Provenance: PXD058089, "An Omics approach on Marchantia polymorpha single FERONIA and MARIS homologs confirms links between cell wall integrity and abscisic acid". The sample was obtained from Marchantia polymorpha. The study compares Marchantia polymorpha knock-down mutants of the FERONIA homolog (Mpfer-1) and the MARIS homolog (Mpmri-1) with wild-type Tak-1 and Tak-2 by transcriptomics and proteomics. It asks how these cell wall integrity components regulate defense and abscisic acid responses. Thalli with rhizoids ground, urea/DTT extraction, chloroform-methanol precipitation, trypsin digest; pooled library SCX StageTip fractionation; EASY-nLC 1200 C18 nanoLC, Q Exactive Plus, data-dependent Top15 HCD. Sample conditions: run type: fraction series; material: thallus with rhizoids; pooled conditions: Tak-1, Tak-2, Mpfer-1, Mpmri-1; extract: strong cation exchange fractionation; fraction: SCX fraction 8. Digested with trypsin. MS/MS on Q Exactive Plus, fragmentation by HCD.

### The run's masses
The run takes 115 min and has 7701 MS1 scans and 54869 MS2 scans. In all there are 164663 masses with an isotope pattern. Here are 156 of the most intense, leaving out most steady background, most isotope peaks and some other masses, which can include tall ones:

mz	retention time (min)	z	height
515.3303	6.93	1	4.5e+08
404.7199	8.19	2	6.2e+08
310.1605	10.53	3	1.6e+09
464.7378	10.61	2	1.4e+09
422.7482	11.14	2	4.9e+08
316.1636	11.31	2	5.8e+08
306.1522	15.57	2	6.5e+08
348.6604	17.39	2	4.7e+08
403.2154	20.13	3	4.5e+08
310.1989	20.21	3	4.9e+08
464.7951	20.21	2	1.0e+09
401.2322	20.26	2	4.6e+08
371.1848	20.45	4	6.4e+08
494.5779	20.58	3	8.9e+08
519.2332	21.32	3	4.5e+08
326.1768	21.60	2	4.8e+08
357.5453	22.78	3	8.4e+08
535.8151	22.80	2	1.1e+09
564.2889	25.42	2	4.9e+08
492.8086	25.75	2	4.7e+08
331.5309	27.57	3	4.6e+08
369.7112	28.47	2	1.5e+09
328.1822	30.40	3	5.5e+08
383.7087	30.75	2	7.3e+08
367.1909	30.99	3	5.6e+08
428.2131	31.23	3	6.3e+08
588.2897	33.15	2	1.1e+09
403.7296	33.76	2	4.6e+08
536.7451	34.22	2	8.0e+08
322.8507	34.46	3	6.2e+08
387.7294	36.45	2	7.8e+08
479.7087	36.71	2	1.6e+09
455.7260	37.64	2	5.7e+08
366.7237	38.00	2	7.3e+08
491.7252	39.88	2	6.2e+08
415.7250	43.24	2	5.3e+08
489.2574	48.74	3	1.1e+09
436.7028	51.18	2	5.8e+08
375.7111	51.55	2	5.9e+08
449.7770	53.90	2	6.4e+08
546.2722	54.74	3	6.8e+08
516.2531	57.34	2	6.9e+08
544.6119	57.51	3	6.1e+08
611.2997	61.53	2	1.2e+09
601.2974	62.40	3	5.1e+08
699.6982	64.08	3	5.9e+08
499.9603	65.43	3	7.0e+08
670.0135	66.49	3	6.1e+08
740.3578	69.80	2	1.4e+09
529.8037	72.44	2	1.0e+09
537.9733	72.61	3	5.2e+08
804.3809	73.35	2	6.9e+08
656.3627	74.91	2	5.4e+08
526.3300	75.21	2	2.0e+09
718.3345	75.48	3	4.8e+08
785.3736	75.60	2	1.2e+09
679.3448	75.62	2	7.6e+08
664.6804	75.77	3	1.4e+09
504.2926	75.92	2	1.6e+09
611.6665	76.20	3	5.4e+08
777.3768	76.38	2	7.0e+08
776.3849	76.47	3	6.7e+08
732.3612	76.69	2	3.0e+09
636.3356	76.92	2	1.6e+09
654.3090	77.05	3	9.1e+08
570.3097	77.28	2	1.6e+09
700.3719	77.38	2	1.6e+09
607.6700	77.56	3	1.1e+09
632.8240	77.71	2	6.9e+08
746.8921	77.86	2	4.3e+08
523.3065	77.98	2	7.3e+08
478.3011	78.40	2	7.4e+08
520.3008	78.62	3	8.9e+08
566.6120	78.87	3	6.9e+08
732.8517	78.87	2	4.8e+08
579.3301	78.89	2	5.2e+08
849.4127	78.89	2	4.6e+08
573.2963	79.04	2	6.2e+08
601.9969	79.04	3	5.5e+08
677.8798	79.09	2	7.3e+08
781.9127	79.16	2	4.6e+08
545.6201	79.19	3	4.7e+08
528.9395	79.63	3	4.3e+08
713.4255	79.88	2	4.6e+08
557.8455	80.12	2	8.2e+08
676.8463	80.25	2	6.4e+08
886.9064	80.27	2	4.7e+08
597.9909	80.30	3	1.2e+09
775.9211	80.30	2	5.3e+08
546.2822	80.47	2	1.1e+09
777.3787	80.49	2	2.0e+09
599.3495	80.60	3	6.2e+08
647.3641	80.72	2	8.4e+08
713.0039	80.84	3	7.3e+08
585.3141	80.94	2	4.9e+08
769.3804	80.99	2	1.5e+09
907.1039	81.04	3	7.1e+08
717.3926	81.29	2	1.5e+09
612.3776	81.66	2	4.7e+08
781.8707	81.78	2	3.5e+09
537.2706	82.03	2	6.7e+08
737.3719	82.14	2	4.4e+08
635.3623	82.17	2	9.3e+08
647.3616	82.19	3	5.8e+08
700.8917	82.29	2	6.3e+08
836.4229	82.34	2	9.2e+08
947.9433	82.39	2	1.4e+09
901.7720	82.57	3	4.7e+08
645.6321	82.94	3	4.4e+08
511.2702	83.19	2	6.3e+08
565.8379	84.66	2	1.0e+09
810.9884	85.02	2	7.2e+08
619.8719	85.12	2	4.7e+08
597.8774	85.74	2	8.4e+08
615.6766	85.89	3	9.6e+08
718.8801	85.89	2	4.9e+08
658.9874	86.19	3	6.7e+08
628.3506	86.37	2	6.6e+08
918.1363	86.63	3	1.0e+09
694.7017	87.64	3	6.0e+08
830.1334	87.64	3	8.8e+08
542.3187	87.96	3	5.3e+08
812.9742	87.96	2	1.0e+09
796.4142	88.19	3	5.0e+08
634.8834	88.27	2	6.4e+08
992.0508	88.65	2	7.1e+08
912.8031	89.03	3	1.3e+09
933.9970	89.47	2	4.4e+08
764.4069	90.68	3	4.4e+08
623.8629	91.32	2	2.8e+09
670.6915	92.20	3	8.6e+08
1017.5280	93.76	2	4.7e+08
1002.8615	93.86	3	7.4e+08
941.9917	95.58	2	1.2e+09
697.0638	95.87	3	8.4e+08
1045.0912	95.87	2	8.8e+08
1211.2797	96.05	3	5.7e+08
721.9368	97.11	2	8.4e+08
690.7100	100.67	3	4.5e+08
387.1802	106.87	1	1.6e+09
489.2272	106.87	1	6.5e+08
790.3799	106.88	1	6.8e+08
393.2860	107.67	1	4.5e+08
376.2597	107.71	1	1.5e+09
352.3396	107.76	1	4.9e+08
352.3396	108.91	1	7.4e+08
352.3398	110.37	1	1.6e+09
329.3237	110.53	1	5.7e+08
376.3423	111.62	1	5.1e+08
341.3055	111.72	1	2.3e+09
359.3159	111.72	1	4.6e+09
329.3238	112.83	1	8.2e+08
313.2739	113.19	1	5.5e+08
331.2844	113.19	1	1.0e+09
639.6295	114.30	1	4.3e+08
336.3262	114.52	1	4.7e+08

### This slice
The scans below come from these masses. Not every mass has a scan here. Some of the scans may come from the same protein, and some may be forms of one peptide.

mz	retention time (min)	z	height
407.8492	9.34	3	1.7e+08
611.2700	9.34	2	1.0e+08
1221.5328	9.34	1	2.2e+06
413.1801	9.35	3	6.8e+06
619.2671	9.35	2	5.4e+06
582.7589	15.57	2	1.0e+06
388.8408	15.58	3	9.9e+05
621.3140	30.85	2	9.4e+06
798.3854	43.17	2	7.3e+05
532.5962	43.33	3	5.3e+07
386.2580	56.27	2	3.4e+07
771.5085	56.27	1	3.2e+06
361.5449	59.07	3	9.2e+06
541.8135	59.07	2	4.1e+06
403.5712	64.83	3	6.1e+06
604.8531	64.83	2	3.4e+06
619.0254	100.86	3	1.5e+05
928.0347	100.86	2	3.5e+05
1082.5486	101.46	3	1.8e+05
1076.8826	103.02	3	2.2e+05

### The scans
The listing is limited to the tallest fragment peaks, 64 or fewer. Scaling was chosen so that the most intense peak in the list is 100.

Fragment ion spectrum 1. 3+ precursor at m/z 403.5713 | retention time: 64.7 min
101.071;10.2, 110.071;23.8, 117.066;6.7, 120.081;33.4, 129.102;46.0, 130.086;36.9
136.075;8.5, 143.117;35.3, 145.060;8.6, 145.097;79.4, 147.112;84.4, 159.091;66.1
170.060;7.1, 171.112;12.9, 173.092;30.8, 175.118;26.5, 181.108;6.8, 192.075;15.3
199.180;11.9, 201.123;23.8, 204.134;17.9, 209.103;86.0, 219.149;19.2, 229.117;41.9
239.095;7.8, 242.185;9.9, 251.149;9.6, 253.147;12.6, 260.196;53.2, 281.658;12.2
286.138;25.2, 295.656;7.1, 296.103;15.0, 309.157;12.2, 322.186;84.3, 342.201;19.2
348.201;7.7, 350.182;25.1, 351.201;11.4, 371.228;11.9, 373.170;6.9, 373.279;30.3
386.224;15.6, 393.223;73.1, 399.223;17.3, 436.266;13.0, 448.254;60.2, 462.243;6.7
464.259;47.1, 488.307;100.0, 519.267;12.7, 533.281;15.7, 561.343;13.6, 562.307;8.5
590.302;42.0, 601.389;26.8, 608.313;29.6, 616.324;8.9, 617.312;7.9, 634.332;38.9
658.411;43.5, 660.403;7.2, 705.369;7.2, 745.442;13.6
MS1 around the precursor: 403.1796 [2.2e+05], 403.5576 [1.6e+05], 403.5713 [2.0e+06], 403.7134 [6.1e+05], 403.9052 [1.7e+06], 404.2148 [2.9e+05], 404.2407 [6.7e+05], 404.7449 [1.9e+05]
Call: AHLAASGLDLIK [secure, 99%]
Peak labels:
147.112,y1
260.196,y2
373.279,y3
488.307,y4
601.389,y5
658.411,y6
745.442,y7
209.103,b2
322.186,b3
393.223,b4
464.259,b5
608.313,b7
129.102,y1-H2O
130.086,y1-NH3
242.185,y2-H2O
533.281,b6-H2O
590.302,b7-H2O
295.656,b7-H2O++
181.108,a2
436.266,a5
117.066,internal-SG-CO
143.117,internal-GL-CO
145.060,internal-SG
171.112,internal-GL
201.123,internal-LD-CO
229.117,internal-LD
251.149,internal-HL
286.138,internal-GLD
342.201,internal-LDL
373.170,internal-SGLD
399.223,internal-GLDL
110.071,immonium H

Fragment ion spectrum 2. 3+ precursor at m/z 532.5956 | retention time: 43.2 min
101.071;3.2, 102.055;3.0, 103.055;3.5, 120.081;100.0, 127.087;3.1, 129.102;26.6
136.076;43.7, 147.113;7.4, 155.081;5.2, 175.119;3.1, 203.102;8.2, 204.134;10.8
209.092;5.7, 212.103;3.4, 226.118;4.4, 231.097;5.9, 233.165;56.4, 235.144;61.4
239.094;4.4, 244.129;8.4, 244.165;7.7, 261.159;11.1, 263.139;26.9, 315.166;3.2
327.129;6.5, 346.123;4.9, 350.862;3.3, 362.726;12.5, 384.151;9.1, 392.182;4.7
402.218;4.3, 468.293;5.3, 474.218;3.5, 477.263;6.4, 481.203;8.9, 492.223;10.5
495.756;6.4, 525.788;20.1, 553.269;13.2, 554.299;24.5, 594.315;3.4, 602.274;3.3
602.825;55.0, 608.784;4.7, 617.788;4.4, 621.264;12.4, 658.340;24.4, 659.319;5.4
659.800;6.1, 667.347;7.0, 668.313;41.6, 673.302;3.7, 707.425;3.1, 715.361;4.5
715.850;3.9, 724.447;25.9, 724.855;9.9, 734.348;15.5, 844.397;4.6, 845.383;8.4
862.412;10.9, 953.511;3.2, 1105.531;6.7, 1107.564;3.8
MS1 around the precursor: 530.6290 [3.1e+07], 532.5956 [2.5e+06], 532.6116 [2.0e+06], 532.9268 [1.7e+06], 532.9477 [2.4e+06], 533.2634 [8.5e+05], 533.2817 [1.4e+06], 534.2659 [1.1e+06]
Call: FLTEDKQLEC[+57.0215]QGK [secure, 99%]
Peak labels:
147.113,y1
204.134,y2
492.223,y4
621.264,y5
734.348,y6
862.412,y7
495.756,y8++
1105.531,y9
553.269,y9++
617.788,y10++
668.313,y11++
724.855,y12++
261.159,b2
129.102,y1-H2O
315.166,y3-NH3
844.397,y7-H2O
845.383,y7-NH3
608.784,y10-H2O++
659.800,y11-NH3++
715.850,y12-H2O++
233.165,a2
203.102,internal-TE-CO
231.097,internal-TE
244.129,internal-DK
346.123,internal-TED
474.218,internal-TEDK
101.071,immonium Q
102.055,immonium E
120.081,immonium F

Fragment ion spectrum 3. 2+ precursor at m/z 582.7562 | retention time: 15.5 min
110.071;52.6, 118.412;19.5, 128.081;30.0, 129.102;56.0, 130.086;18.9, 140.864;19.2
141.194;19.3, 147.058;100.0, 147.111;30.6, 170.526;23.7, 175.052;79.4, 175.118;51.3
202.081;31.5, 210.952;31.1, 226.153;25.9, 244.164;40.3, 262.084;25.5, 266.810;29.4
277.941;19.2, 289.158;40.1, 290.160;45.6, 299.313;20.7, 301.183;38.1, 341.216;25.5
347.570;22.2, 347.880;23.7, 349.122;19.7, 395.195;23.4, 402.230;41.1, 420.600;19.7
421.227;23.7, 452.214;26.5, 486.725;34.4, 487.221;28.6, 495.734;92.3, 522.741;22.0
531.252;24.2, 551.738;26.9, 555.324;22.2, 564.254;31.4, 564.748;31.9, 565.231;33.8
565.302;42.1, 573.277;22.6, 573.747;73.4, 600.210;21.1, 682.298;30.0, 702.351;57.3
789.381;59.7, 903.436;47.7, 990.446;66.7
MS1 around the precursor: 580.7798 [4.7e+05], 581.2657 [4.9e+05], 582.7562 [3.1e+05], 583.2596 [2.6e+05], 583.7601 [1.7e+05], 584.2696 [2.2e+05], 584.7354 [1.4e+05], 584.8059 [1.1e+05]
Call: CASNSHYTGPK [secure, 99%]
Peak labels:
147.111,y1
244.164,y2
301.183,y3
402.230,y4
565.302,y5
702.351,y6
789.381,y7
395.195,y7++
903.436,y8
452.214,y8++
990.446,y9
495.734,y9++
531.252,y10++
175.052,b2
262.084,b3
600.210,b6
129.102,y1-H2O
130.086,y1-NH3
226.153,y2-H2O
486.725,y9-H2O++
487.221,y9-NH3++
522.741,y10-NH3++
147.058,a2
573.747,precursor-H2O++
202.081,internal-SN
110.071,immonium H

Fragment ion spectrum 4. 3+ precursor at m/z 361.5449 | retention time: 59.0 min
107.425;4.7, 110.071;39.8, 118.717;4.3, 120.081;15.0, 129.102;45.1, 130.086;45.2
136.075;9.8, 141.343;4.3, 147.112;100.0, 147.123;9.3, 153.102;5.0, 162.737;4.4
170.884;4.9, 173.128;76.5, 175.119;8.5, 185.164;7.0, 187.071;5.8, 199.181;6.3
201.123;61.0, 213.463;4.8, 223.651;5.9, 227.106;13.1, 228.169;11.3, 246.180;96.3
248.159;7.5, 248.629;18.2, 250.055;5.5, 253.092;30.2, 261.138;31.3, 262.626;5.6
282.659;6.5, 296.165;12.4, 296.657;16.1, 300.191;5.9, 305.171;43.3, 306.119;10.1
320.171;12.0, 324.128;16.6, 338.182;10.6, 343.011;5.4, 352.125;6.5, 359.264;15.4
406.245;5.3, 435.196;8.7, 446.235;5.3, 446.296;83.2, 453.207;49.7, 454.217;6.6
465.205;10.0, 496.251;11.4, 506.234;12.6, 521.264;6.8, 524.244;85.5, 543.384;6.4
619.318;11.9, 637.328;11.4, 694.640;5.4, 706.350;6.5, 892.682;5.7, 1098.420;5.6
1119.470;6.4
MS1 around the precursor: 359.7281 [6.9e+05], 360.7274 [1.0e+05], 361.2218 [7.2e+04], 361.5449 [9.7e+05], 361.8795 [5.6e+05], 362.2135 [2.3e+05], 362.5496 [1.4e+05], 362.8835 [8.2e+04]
Call: SLHDALSIVK [secure, 99%]
Peak labels:
147.112,y1
246.180,y2
359.264,y3
446.296,y4
223.651,y4++
201.123,b2
338.182,b3
453.207,b4
227.106,b4++
524.244,b5
262.626,b5++
637.328,b6
129.102,y1-H2O
130.086,y1-NH3
228.169,y2-H2O
320.171,b3-H2O
435.196,b4-H2O
506.234,b5-H2O
619.318,b6-H2O
706.350,b7-H2O
173.128,a2
496.251,a5
187.071,internal-DA
253.092,internal-HD
300.191,internal-SIV
324.128,internal-HDA
110.071,immonium H

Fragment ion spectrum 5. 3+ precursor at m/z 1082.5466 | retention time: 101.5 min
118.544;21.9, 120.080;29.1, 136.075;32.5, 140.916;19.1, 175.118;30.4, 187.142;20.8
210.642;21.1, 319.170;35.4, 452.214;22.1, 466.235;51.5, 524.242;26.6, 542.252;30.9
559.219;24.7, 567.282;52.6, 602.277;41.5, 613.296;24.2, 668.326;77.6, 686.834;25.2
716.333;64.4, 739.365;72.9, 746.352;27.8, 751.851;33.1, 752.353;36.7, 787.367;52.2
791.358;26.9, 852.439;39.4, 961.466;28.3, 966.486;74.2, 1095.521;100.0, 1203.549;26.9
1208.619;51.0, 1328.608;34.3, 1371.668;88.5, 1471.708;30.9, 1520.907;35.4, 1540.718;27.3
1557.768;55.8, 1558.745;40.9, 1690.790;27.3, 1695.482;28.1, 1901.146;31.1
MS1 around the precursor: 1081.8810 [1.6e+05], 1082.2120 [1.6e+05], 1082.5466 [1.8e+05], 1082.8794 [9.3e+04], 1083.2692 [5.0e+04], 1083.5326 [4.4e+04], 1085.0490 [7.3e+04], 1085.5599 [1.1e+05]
Call: TLESNM[+15.9949]VVAGGGAVEAALSVYLENLATTFGSR selected as M+2 [probable, 90%]
Peak labels:
175.118,y1
319.170,y3
466.235,y4
567.282,y5
668.326,y6
739.365,y7
852.439,y8
966.486,y9
1095.521,y10
1208.619,y11
1371.668,y12
1557.768,y14
791.358,b7
961.466,b9
1203.549,b13
1540.718,y14-NH3
187.142,a2
120.080,immonium F
136.075,immonium Y

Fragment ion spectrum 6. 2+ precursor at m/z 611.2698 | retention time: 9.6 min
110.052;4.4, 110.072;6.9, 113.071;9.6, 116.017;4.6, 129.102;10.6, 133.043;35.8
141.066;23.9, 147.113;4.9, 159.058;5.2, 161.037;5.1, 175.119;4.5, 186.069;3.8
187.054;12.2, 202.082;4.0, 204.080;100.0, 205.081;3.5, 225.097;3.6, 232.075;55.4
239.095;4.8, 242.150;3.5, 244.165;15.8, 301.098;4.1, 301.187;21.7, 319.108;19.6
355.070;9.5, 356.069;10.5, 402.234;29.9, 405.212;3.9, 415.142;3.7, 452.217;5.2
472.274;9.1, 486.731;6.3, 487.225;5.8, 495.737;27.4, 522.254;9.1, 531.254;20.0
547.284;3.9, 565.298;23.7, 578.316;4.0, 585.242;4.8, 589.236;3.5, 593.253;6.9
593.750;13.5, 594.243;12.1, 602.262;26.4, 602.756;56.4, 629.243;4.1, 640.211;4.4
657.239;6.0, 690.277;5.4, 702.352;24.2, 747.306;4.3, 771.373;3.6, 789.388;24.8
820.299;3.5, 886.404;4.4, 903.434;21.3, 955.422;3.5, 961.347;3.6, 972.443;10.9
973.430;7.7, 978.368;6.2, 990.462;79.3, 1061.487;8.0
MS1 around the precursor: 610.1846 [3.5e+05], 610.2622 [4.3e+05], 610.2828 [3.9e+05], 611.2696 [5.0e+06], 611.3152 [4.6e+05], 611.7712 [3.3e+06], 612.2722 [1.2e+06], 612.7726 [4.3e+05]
Compared with scan 3, this peptide measures about 57.03 Da heavier. Shared peaks include that scan's y5, y6, y7, y8, y8++, y9, y9++ and y10++. Shifted by that mass: that scan's b2 to 232.075, b3 to 319.108, b6 to 657.239.
Call: C[+57.0215]ASNSHYTGPK [secure, 99%]
Peak labels:
147.113,y1
244.165,y2
301.187,y3
402.234,y4
565.298,y5
702.352,y6
789.388,y7
903.434,y8
452.217,y8++
990.462,y9
495.737,y9++
1061.487,y10
531.254,y10++
232.075,b2
319.108,b3
657.239,b6
820.299,b7
978.368,b9
129.102,y1-H2O
547.284,y5-H2O
771.373,y7-H2O
886.404,y8-NH3
972.443,y9-H2O
973.430,y9-NH3
486.731,y9-H2O++
487.225,y9-NH3++
522.254,y10-H2O++
301.098,b3-H2O
415.142,b4-H2O
640.211,b6-NH3
961.347,b9-NH3
133.043,a1
204.080,a2
629.243,a6
602.262,precursor-H2O++
602.756,precursor-NH3++
202.082,internal-SN
225.097,internal-SH
110.072,immonium H

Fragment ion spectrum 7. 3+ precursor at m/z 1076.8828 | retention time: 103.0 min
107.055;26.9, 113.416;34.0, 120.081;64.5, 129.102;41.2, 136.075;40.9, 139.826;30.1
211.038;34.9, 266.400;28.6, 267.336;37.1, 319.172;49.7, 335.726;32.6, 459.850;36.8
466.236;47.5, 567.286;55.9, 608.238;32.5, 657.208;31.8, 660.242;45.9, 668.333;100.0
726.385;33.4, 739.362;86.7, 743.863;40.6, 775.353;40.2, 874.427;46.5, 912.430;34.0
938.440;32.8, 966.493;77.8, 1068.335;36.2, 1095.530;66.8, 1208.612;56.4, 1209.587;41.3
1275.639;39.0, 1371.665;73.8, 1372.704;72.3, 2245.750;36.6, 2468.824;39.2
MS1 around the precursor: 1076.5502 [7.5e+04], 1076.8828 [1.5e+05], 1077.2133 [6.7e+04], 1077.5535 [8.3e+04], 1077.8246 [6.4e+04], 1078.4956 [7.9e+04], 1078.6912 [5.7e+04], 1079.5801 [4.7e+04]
Call: TLESNMVVAGGGAVEAALSVYLENLATTFGSR selected as M+1 [probable, 90%]
Peak labels:
319.172,y3
466.236,y4
567.286,y5
668.333,y6
739.362,y7
966.493,y9
1095.530,y10
1208.612,y11
1371.665,y12
775.353,b7
874.427,b8
120.081,immonium F
136.075,immonium Y

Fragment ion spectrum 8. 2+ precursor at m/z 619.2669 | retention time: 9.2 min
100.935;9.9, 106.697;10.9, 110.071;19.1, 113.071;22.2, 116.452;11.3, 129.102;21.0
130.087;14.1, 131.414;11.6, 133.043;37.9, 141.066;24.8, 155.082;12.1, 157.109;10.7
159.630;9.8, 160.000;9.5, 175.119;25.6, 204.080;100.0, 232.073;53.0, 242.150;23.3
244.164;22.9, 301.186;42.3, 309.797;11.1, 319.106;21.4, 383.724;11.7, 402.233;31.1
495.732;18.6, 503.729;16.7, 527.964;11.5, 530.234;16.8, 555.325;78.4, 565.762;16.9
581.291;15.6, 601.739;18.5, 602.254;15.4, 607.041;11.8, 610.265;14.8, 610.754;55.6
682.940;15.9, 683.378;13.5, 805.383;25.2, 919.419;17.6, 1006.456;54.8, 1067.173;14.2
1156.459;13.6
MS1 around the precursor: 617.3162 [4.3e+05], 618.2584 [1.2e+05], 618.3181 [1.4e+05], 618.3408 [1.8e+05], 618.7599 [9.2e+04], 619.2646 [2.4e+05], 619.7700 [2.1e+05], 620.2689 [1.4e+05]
Call: C[+57.0215]ASNSH[+15.9949]YTGPK [uncertain, 45%]
Peak labels:
244.164,y2
301.186,y3
402.233,y4
805.383,y7
919.419,y8
1006.456,y9
503.729,y9++
232.073,b2
319.106,b3
129.102,y1-H2O
130.087,y1-NH3
133.043,a1
204.080,a2
610.265,precursor-H2O++
610.754,precursor-NH3++
155.082,internal-GP
110.071,immonium H

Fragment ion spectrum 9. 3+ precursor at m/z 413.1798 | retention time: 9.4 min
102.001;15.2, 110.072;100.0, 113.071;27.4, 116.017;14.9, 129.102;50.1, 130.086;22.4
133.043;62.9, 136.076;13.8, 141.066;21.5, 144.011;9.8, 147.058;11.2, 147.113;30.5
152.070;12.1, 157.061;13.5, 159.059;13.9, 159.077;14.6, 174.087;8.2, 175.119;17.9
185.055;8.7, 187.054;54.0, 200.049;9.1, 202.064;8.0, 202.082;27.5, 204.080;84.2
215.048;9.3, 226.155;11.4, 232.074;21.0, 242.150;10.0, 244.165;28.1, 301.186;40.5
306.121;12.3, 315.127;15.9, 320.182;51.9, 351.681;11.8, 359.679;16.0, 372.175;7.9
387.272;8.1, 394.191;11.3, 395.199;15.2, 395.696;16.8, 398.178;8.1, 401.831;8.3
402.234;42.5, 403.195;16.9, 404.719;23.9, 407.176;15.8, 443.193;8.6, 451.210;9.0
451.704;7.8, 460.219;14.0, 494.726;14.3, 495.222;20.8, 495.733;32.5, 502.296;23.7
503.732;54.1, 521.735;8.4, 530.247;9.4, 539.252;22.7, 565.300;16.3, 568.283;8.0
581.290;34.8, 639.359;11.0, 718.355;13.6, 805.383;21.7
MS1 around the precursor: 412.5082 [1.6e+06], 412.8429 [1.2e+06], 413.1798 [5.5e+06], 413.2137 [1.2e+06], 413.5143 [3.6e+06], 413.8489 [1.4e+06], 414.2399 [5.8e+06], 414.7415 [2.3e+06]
Against scan 6, the neutral mass is about 15.99 Da heavier. The peaks in common include scan 6's b2, y1, y2, y3, y4 and y5. Moved by the same mass, divided by the ion's charge: that scan's y6 to 718.355, y7 to 805.383, y8++ to 460.219, y9++ to 503.732, y10++ to 539.252.
Call: C[+57.0215]ASNSH[+15.9949]YTGPK [favoured, 75%]
Peak labels:
147.113,y1
244.165,y2
301.186,y3
402.234,y4
565.300,y5
718.355,y6
359.679,y6++
805.383,y7
403.195,y7++
460.219,y8++
503.732,y9++
539.252,y10++
232.074,b2
129.102,y1-H2O
130.086,y1-NH3
226.155,y2-H2O
394.191,y7-H2O++
451.210,y8-H2O++
451.704,y8-NH3++
494.726,y9-H2O++
495.222,y9-NH3++
530.247,y10-H2O++
133.043,a1
204.080,a2
407.176,precursor-H2O+++
141.066,internal-AS-H2O
159.077,internal-AS
174.087,internal-SN-CO
202.082,internal-SN
110.072,immonium H
136.076,immonium Y

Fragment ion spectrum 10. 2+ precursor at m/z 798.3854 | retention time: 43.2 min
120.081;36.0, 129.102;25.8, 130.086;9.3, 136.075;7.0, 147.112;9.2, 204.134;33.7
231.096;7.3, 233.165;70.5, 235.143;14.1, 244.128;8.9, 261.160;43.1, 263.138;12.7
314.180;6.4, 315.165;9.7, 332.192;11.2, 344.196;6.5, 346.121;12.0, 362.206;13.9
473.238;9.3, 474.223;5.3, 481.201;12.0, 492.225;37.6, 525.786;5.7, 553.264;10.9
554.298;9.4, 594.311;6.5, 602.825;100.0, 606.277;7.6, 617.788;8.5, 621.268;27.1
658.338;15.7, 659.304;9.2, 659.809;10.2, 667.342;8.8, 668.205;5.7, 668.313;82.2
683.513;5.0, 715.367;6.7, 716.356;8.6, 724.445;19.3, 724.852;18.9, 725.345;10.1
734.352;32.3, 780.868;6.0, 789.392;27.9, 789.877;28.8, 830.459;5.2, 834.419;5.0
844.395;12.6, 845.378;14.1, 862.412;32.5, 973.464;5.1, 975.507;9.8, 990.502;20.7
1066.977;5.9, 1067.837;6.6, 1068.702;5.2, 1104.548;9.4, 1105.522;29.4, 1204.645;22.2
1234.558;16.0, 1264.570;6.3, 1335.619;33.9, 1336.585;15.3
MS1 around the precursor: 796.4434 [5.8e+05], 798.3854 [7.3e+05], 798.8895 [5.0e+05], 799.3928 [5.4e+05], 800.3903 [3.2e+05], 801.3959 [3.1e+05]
The same neutral mass as scan 2, at another charge and at about the same time. Shared peaks include that scan's y5, y6, y7, y9, y9++, y10++, y11++ and y12++.
Call: FLTEDKQLEC[+57.0215]QGK [probable, 90%]
Peak labels:
147.112,y1
204.134,y2
332.192,y3
492.225,y4
621.268,y5
734.352,y6
862.412,y7
990.502,y8
1105.522,y9
553.264,y9++
1234.558,y10
617.788,y10++
1335.619,y11
668.313,y11++
724.852,y12++
261.160,b2
362.206,b3
606.277,b5
975.507,b8
1104.548,b9
1264.570,b10
725.345,b12++
129.102,y1-H2O
130.086,y1-NH3
314.180,y3-H2O
315.165,y3-NH3
844.395,y7-H2O
845.378,y7-NH3
973.464,y8-NH3
659.304,y11-H2O++
659.809,y11-NH3++
344.196,b3-H2O
473.238,b4-H2O
716.356,b6-H2O
233.165,a2
789.392,precursor-H2O++
789.877,precursor-NH3++
231.096,internal-TE
244.128,internal-DK
346.121,internal-TED
120.081,immonium F

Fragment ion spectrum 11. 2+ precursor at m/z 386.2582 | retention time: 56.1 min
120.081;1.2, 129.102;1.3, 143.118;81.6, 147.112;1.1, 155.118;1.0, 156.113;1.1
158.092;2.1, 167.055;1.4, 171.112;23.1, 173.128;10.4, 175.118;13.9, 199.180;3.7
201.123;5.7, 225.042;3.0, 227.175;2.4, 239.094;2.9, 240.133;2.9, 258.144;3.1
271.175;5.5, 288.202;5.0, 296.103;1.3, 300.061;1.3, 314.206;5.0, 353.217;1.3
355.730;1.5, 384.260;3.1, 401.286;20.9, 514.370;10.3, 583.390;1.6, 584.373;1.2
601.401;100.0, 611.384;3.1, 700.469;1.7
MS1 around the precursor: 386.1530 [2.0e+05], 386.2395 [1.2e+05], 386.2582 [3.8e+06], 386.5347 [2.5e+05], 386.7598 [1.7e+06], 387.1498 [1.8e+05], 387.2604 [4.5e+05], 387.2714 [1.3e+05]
Call: AVSIILR [secure, 99%]
Peak labels:
175.118,y1
288.202,y2
401.286,y3
514.370,y4
601.401,y5
700.469,y6
171.112,b2
258.144,b3
158.092,y1-NH3
271.175,y2-NH3
384.260,y3-NH3
583.390,y5-H2O
584.373,y5-NH3
240.133,b3-H2O
353.217,b4-H2O
143.118,a2
173.128,internal-SI-CO
199.180,internal-II-CO
201.123,internal-SI
227.175,internal-II
314.206,internal-SII

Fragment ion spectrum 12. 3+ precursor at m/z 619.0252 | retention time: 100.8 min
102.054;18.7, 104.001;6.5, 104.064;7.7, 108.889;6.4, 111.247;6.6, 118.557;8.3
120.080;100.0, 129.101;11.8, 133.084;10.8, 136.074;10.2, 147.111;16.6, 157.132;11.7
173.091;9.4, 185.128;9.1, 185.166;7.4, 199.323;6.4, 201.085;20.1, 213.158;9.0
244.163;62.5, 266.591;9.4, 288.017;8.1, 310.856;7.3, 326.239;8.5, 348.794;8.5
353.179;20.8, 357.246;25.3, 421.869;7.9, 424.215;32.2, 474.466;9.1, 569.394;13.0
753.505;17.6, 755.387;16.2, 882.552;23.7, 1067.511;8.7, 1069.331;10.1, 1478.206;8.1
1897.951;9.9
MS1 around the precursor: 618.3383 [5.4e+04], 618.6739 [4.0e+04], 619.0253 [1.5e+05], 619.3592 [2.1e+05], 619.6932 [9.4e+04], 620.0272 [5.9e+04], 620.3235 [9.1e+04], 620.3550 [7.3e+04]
Call: EQLAIAEFAEALLVIPK [probable, 90%]
Peak labels:
147.111,y1
244.163,y2
357.246,y3
569.394,y5
753.505,y7
882.552,y8
755.387,b7
129.101,y1-H2O
353.179,b3-H2O
424.215,b4-H2O
102.054,a1
157.132,internal-LA-CO
173.091,internal-AE-CO
185.128,internal-LA
201.085,internal-AE
213.158,internal-LV
326.239,internal-LLV
120.080,immonium F

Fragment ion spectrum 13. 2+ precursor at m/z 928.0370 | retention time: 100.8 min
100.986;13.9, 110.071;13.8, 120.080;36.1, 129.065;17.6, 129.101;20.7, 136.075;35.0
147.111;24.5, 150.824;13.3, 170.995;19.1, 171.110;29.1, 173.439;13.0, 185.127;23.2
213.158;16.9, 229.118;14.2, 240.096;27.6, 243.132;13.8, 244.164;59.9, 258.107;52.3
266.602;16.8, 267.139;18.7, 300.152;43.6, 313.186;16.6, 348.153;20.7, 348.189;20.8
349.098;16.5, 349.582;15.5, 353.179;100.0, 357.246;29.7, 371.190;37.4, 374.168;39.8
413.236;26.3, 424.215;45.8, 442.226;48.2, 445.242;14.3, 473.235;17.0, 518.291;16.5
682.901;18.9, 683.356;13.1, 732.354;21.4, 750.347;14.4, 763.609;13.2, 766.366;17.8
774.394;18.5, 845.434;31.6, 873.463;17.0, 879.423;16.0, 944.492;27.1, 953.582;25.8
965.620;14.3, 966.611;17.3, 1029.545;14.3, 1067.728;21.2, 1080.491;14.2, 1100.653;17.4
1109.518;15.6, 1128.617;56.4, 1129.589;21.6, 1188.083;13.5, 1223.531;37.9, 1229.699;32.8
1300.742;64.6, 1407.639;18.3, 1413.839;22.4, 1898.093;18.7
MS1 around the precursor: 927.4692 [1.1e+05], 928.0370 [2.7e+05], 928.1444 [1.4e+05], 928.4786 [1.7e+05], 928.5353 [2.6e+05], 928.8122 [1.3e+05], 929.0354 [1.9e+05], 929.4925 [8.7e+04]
Same neutral mass as scan 12, in a different charge state and at about the same time. Recurring here: that scan's y1, y2 and y3.
Call: EQLAIAEFAEALLVIPK [secure, 99%]
Peak labels:
147.111,y1
244.164,y2
357.246,y3
1100.653,y10
1229.699,y11
1300.742,y12
258.107,b2
371.190,b3
442.226,b4
129.101,y1-H2O
240.096,b2-H2O
353.179,b3-H2O
424.215,b4-H2O
313.186,internal-QLA
348.153,internal-AEF
120.080,immonium F

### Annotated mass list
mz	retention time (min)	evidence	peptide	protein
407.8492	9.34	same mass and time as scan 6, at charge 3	C[+57.0215]ASNSHYTGPK	Photosystem I reaction center subunit N, chloroplastic (A0A176W4N1)
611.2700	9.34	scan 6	C[+57.0215]ASNSHYTGPK	Photosystem I reaction center subunit N, chloroplastic (A0A176W4N1)
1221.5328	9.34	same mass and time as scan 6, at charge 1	C[+57.0215]ASNSHYTGPK	Photosystem I reaction center subunit N, chloroplastic (A0A176W4N1)
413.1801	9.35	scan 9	C[+57.0215]ASNSH[+15.9949]YTGPK (uncertain)	Photosystem I reaction center subunit N, chloroplastic (A0A176W4N1), if the peptide is right
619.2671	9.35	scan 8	C[+57.0215]ASNSH[+15.9949]YTGPK (only a guess)	Photosystem I reaction center subunit N, chloroplastic (A0A176W4N1), if the peptide is right
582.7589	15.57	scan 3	CASNSHYTGPK	Photosystem I reaction center subunit N, chloroplastic (A0A176W4N1)
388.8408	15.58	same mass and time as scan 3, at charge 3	CASNSHYTGPK	Photosystem I reaction center subunit N, chloroplastic (A0A176W4N1)
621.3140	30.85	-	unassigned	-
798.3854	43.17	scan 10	FLTEDKQLEC[+57.0215]QGK	Photosystem I reaction center subunit N, chloroplastic (A0A176W4N1)
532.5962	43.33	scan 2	FLTEDKQLEC[+57.0215]QGK	Photosystem I reaction center subunit N, chloroplastic (A0A176W4N1)
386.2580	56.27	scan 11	AVSIILR	T-complex protein 1 subunit alpha (A0AAF6BV28)
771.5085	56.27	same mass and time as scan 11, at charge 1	AVSIILR	T-complex protein 1 subunit alpha (A0AAF6BV28)
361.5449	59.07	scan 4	SLHDALSIVK	T-complex protein 1 subunit alpha (A0AAF6BV28)
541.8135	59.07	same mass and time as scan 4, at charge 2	SLHDALSIVK	T-complex protein 1 subunit alpha (A0AAF6BV28)
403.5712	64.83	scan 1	AHLAASGLDLIK	T-complex protein 1 subunit alpha (A0AAF6BV28)
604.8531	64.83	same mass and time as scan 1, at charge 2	AHLAASGLDLIK	T-complex protein 1 subunit alpha (A0AAF6BV28)
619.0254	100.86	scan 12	EQLAIAEFAEALLVIPK	T-complex protein 1 subunit alpha (A0AAF6BV28)
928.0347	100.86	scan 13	EQLAIAEFAEALLVIPK	T-complex protein 1 subunit alpha (A0AAF6BV28)
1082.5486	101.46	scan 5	TLESNM[+15.9949]VVAGGGAVEAALSVYLENLATTFGSR selected as M+2	T-complex protein 1 subunit alpha (A0AAF6BV28)
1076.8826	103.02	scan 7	TLESNMVVAGGGAVEAALSVYLENLATTFGSR selected as M+1	T-complex protein 1 subunit alpha (A0AAF6BV28)

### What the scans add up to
- Scans 1, 4, 5, 7, 11, 12 and 13: 5 peptides of T-complex protein 1 subunit alpha (Mp_7g01530, A0AAF6BV28). These scans cover residues 373-379, 392-401, 403-451 and 482-493 of its 544 residues.
- Scans 2, 3, 6 and 10: 2 peptides of Photosystem I reaction center subunit N, chloroplastic (AXG93_2779s1190, A0A176W4N1). These scans cover residues 138-150 and 155-165 of its 165 residues. Scans 8 and 9 may belong here too.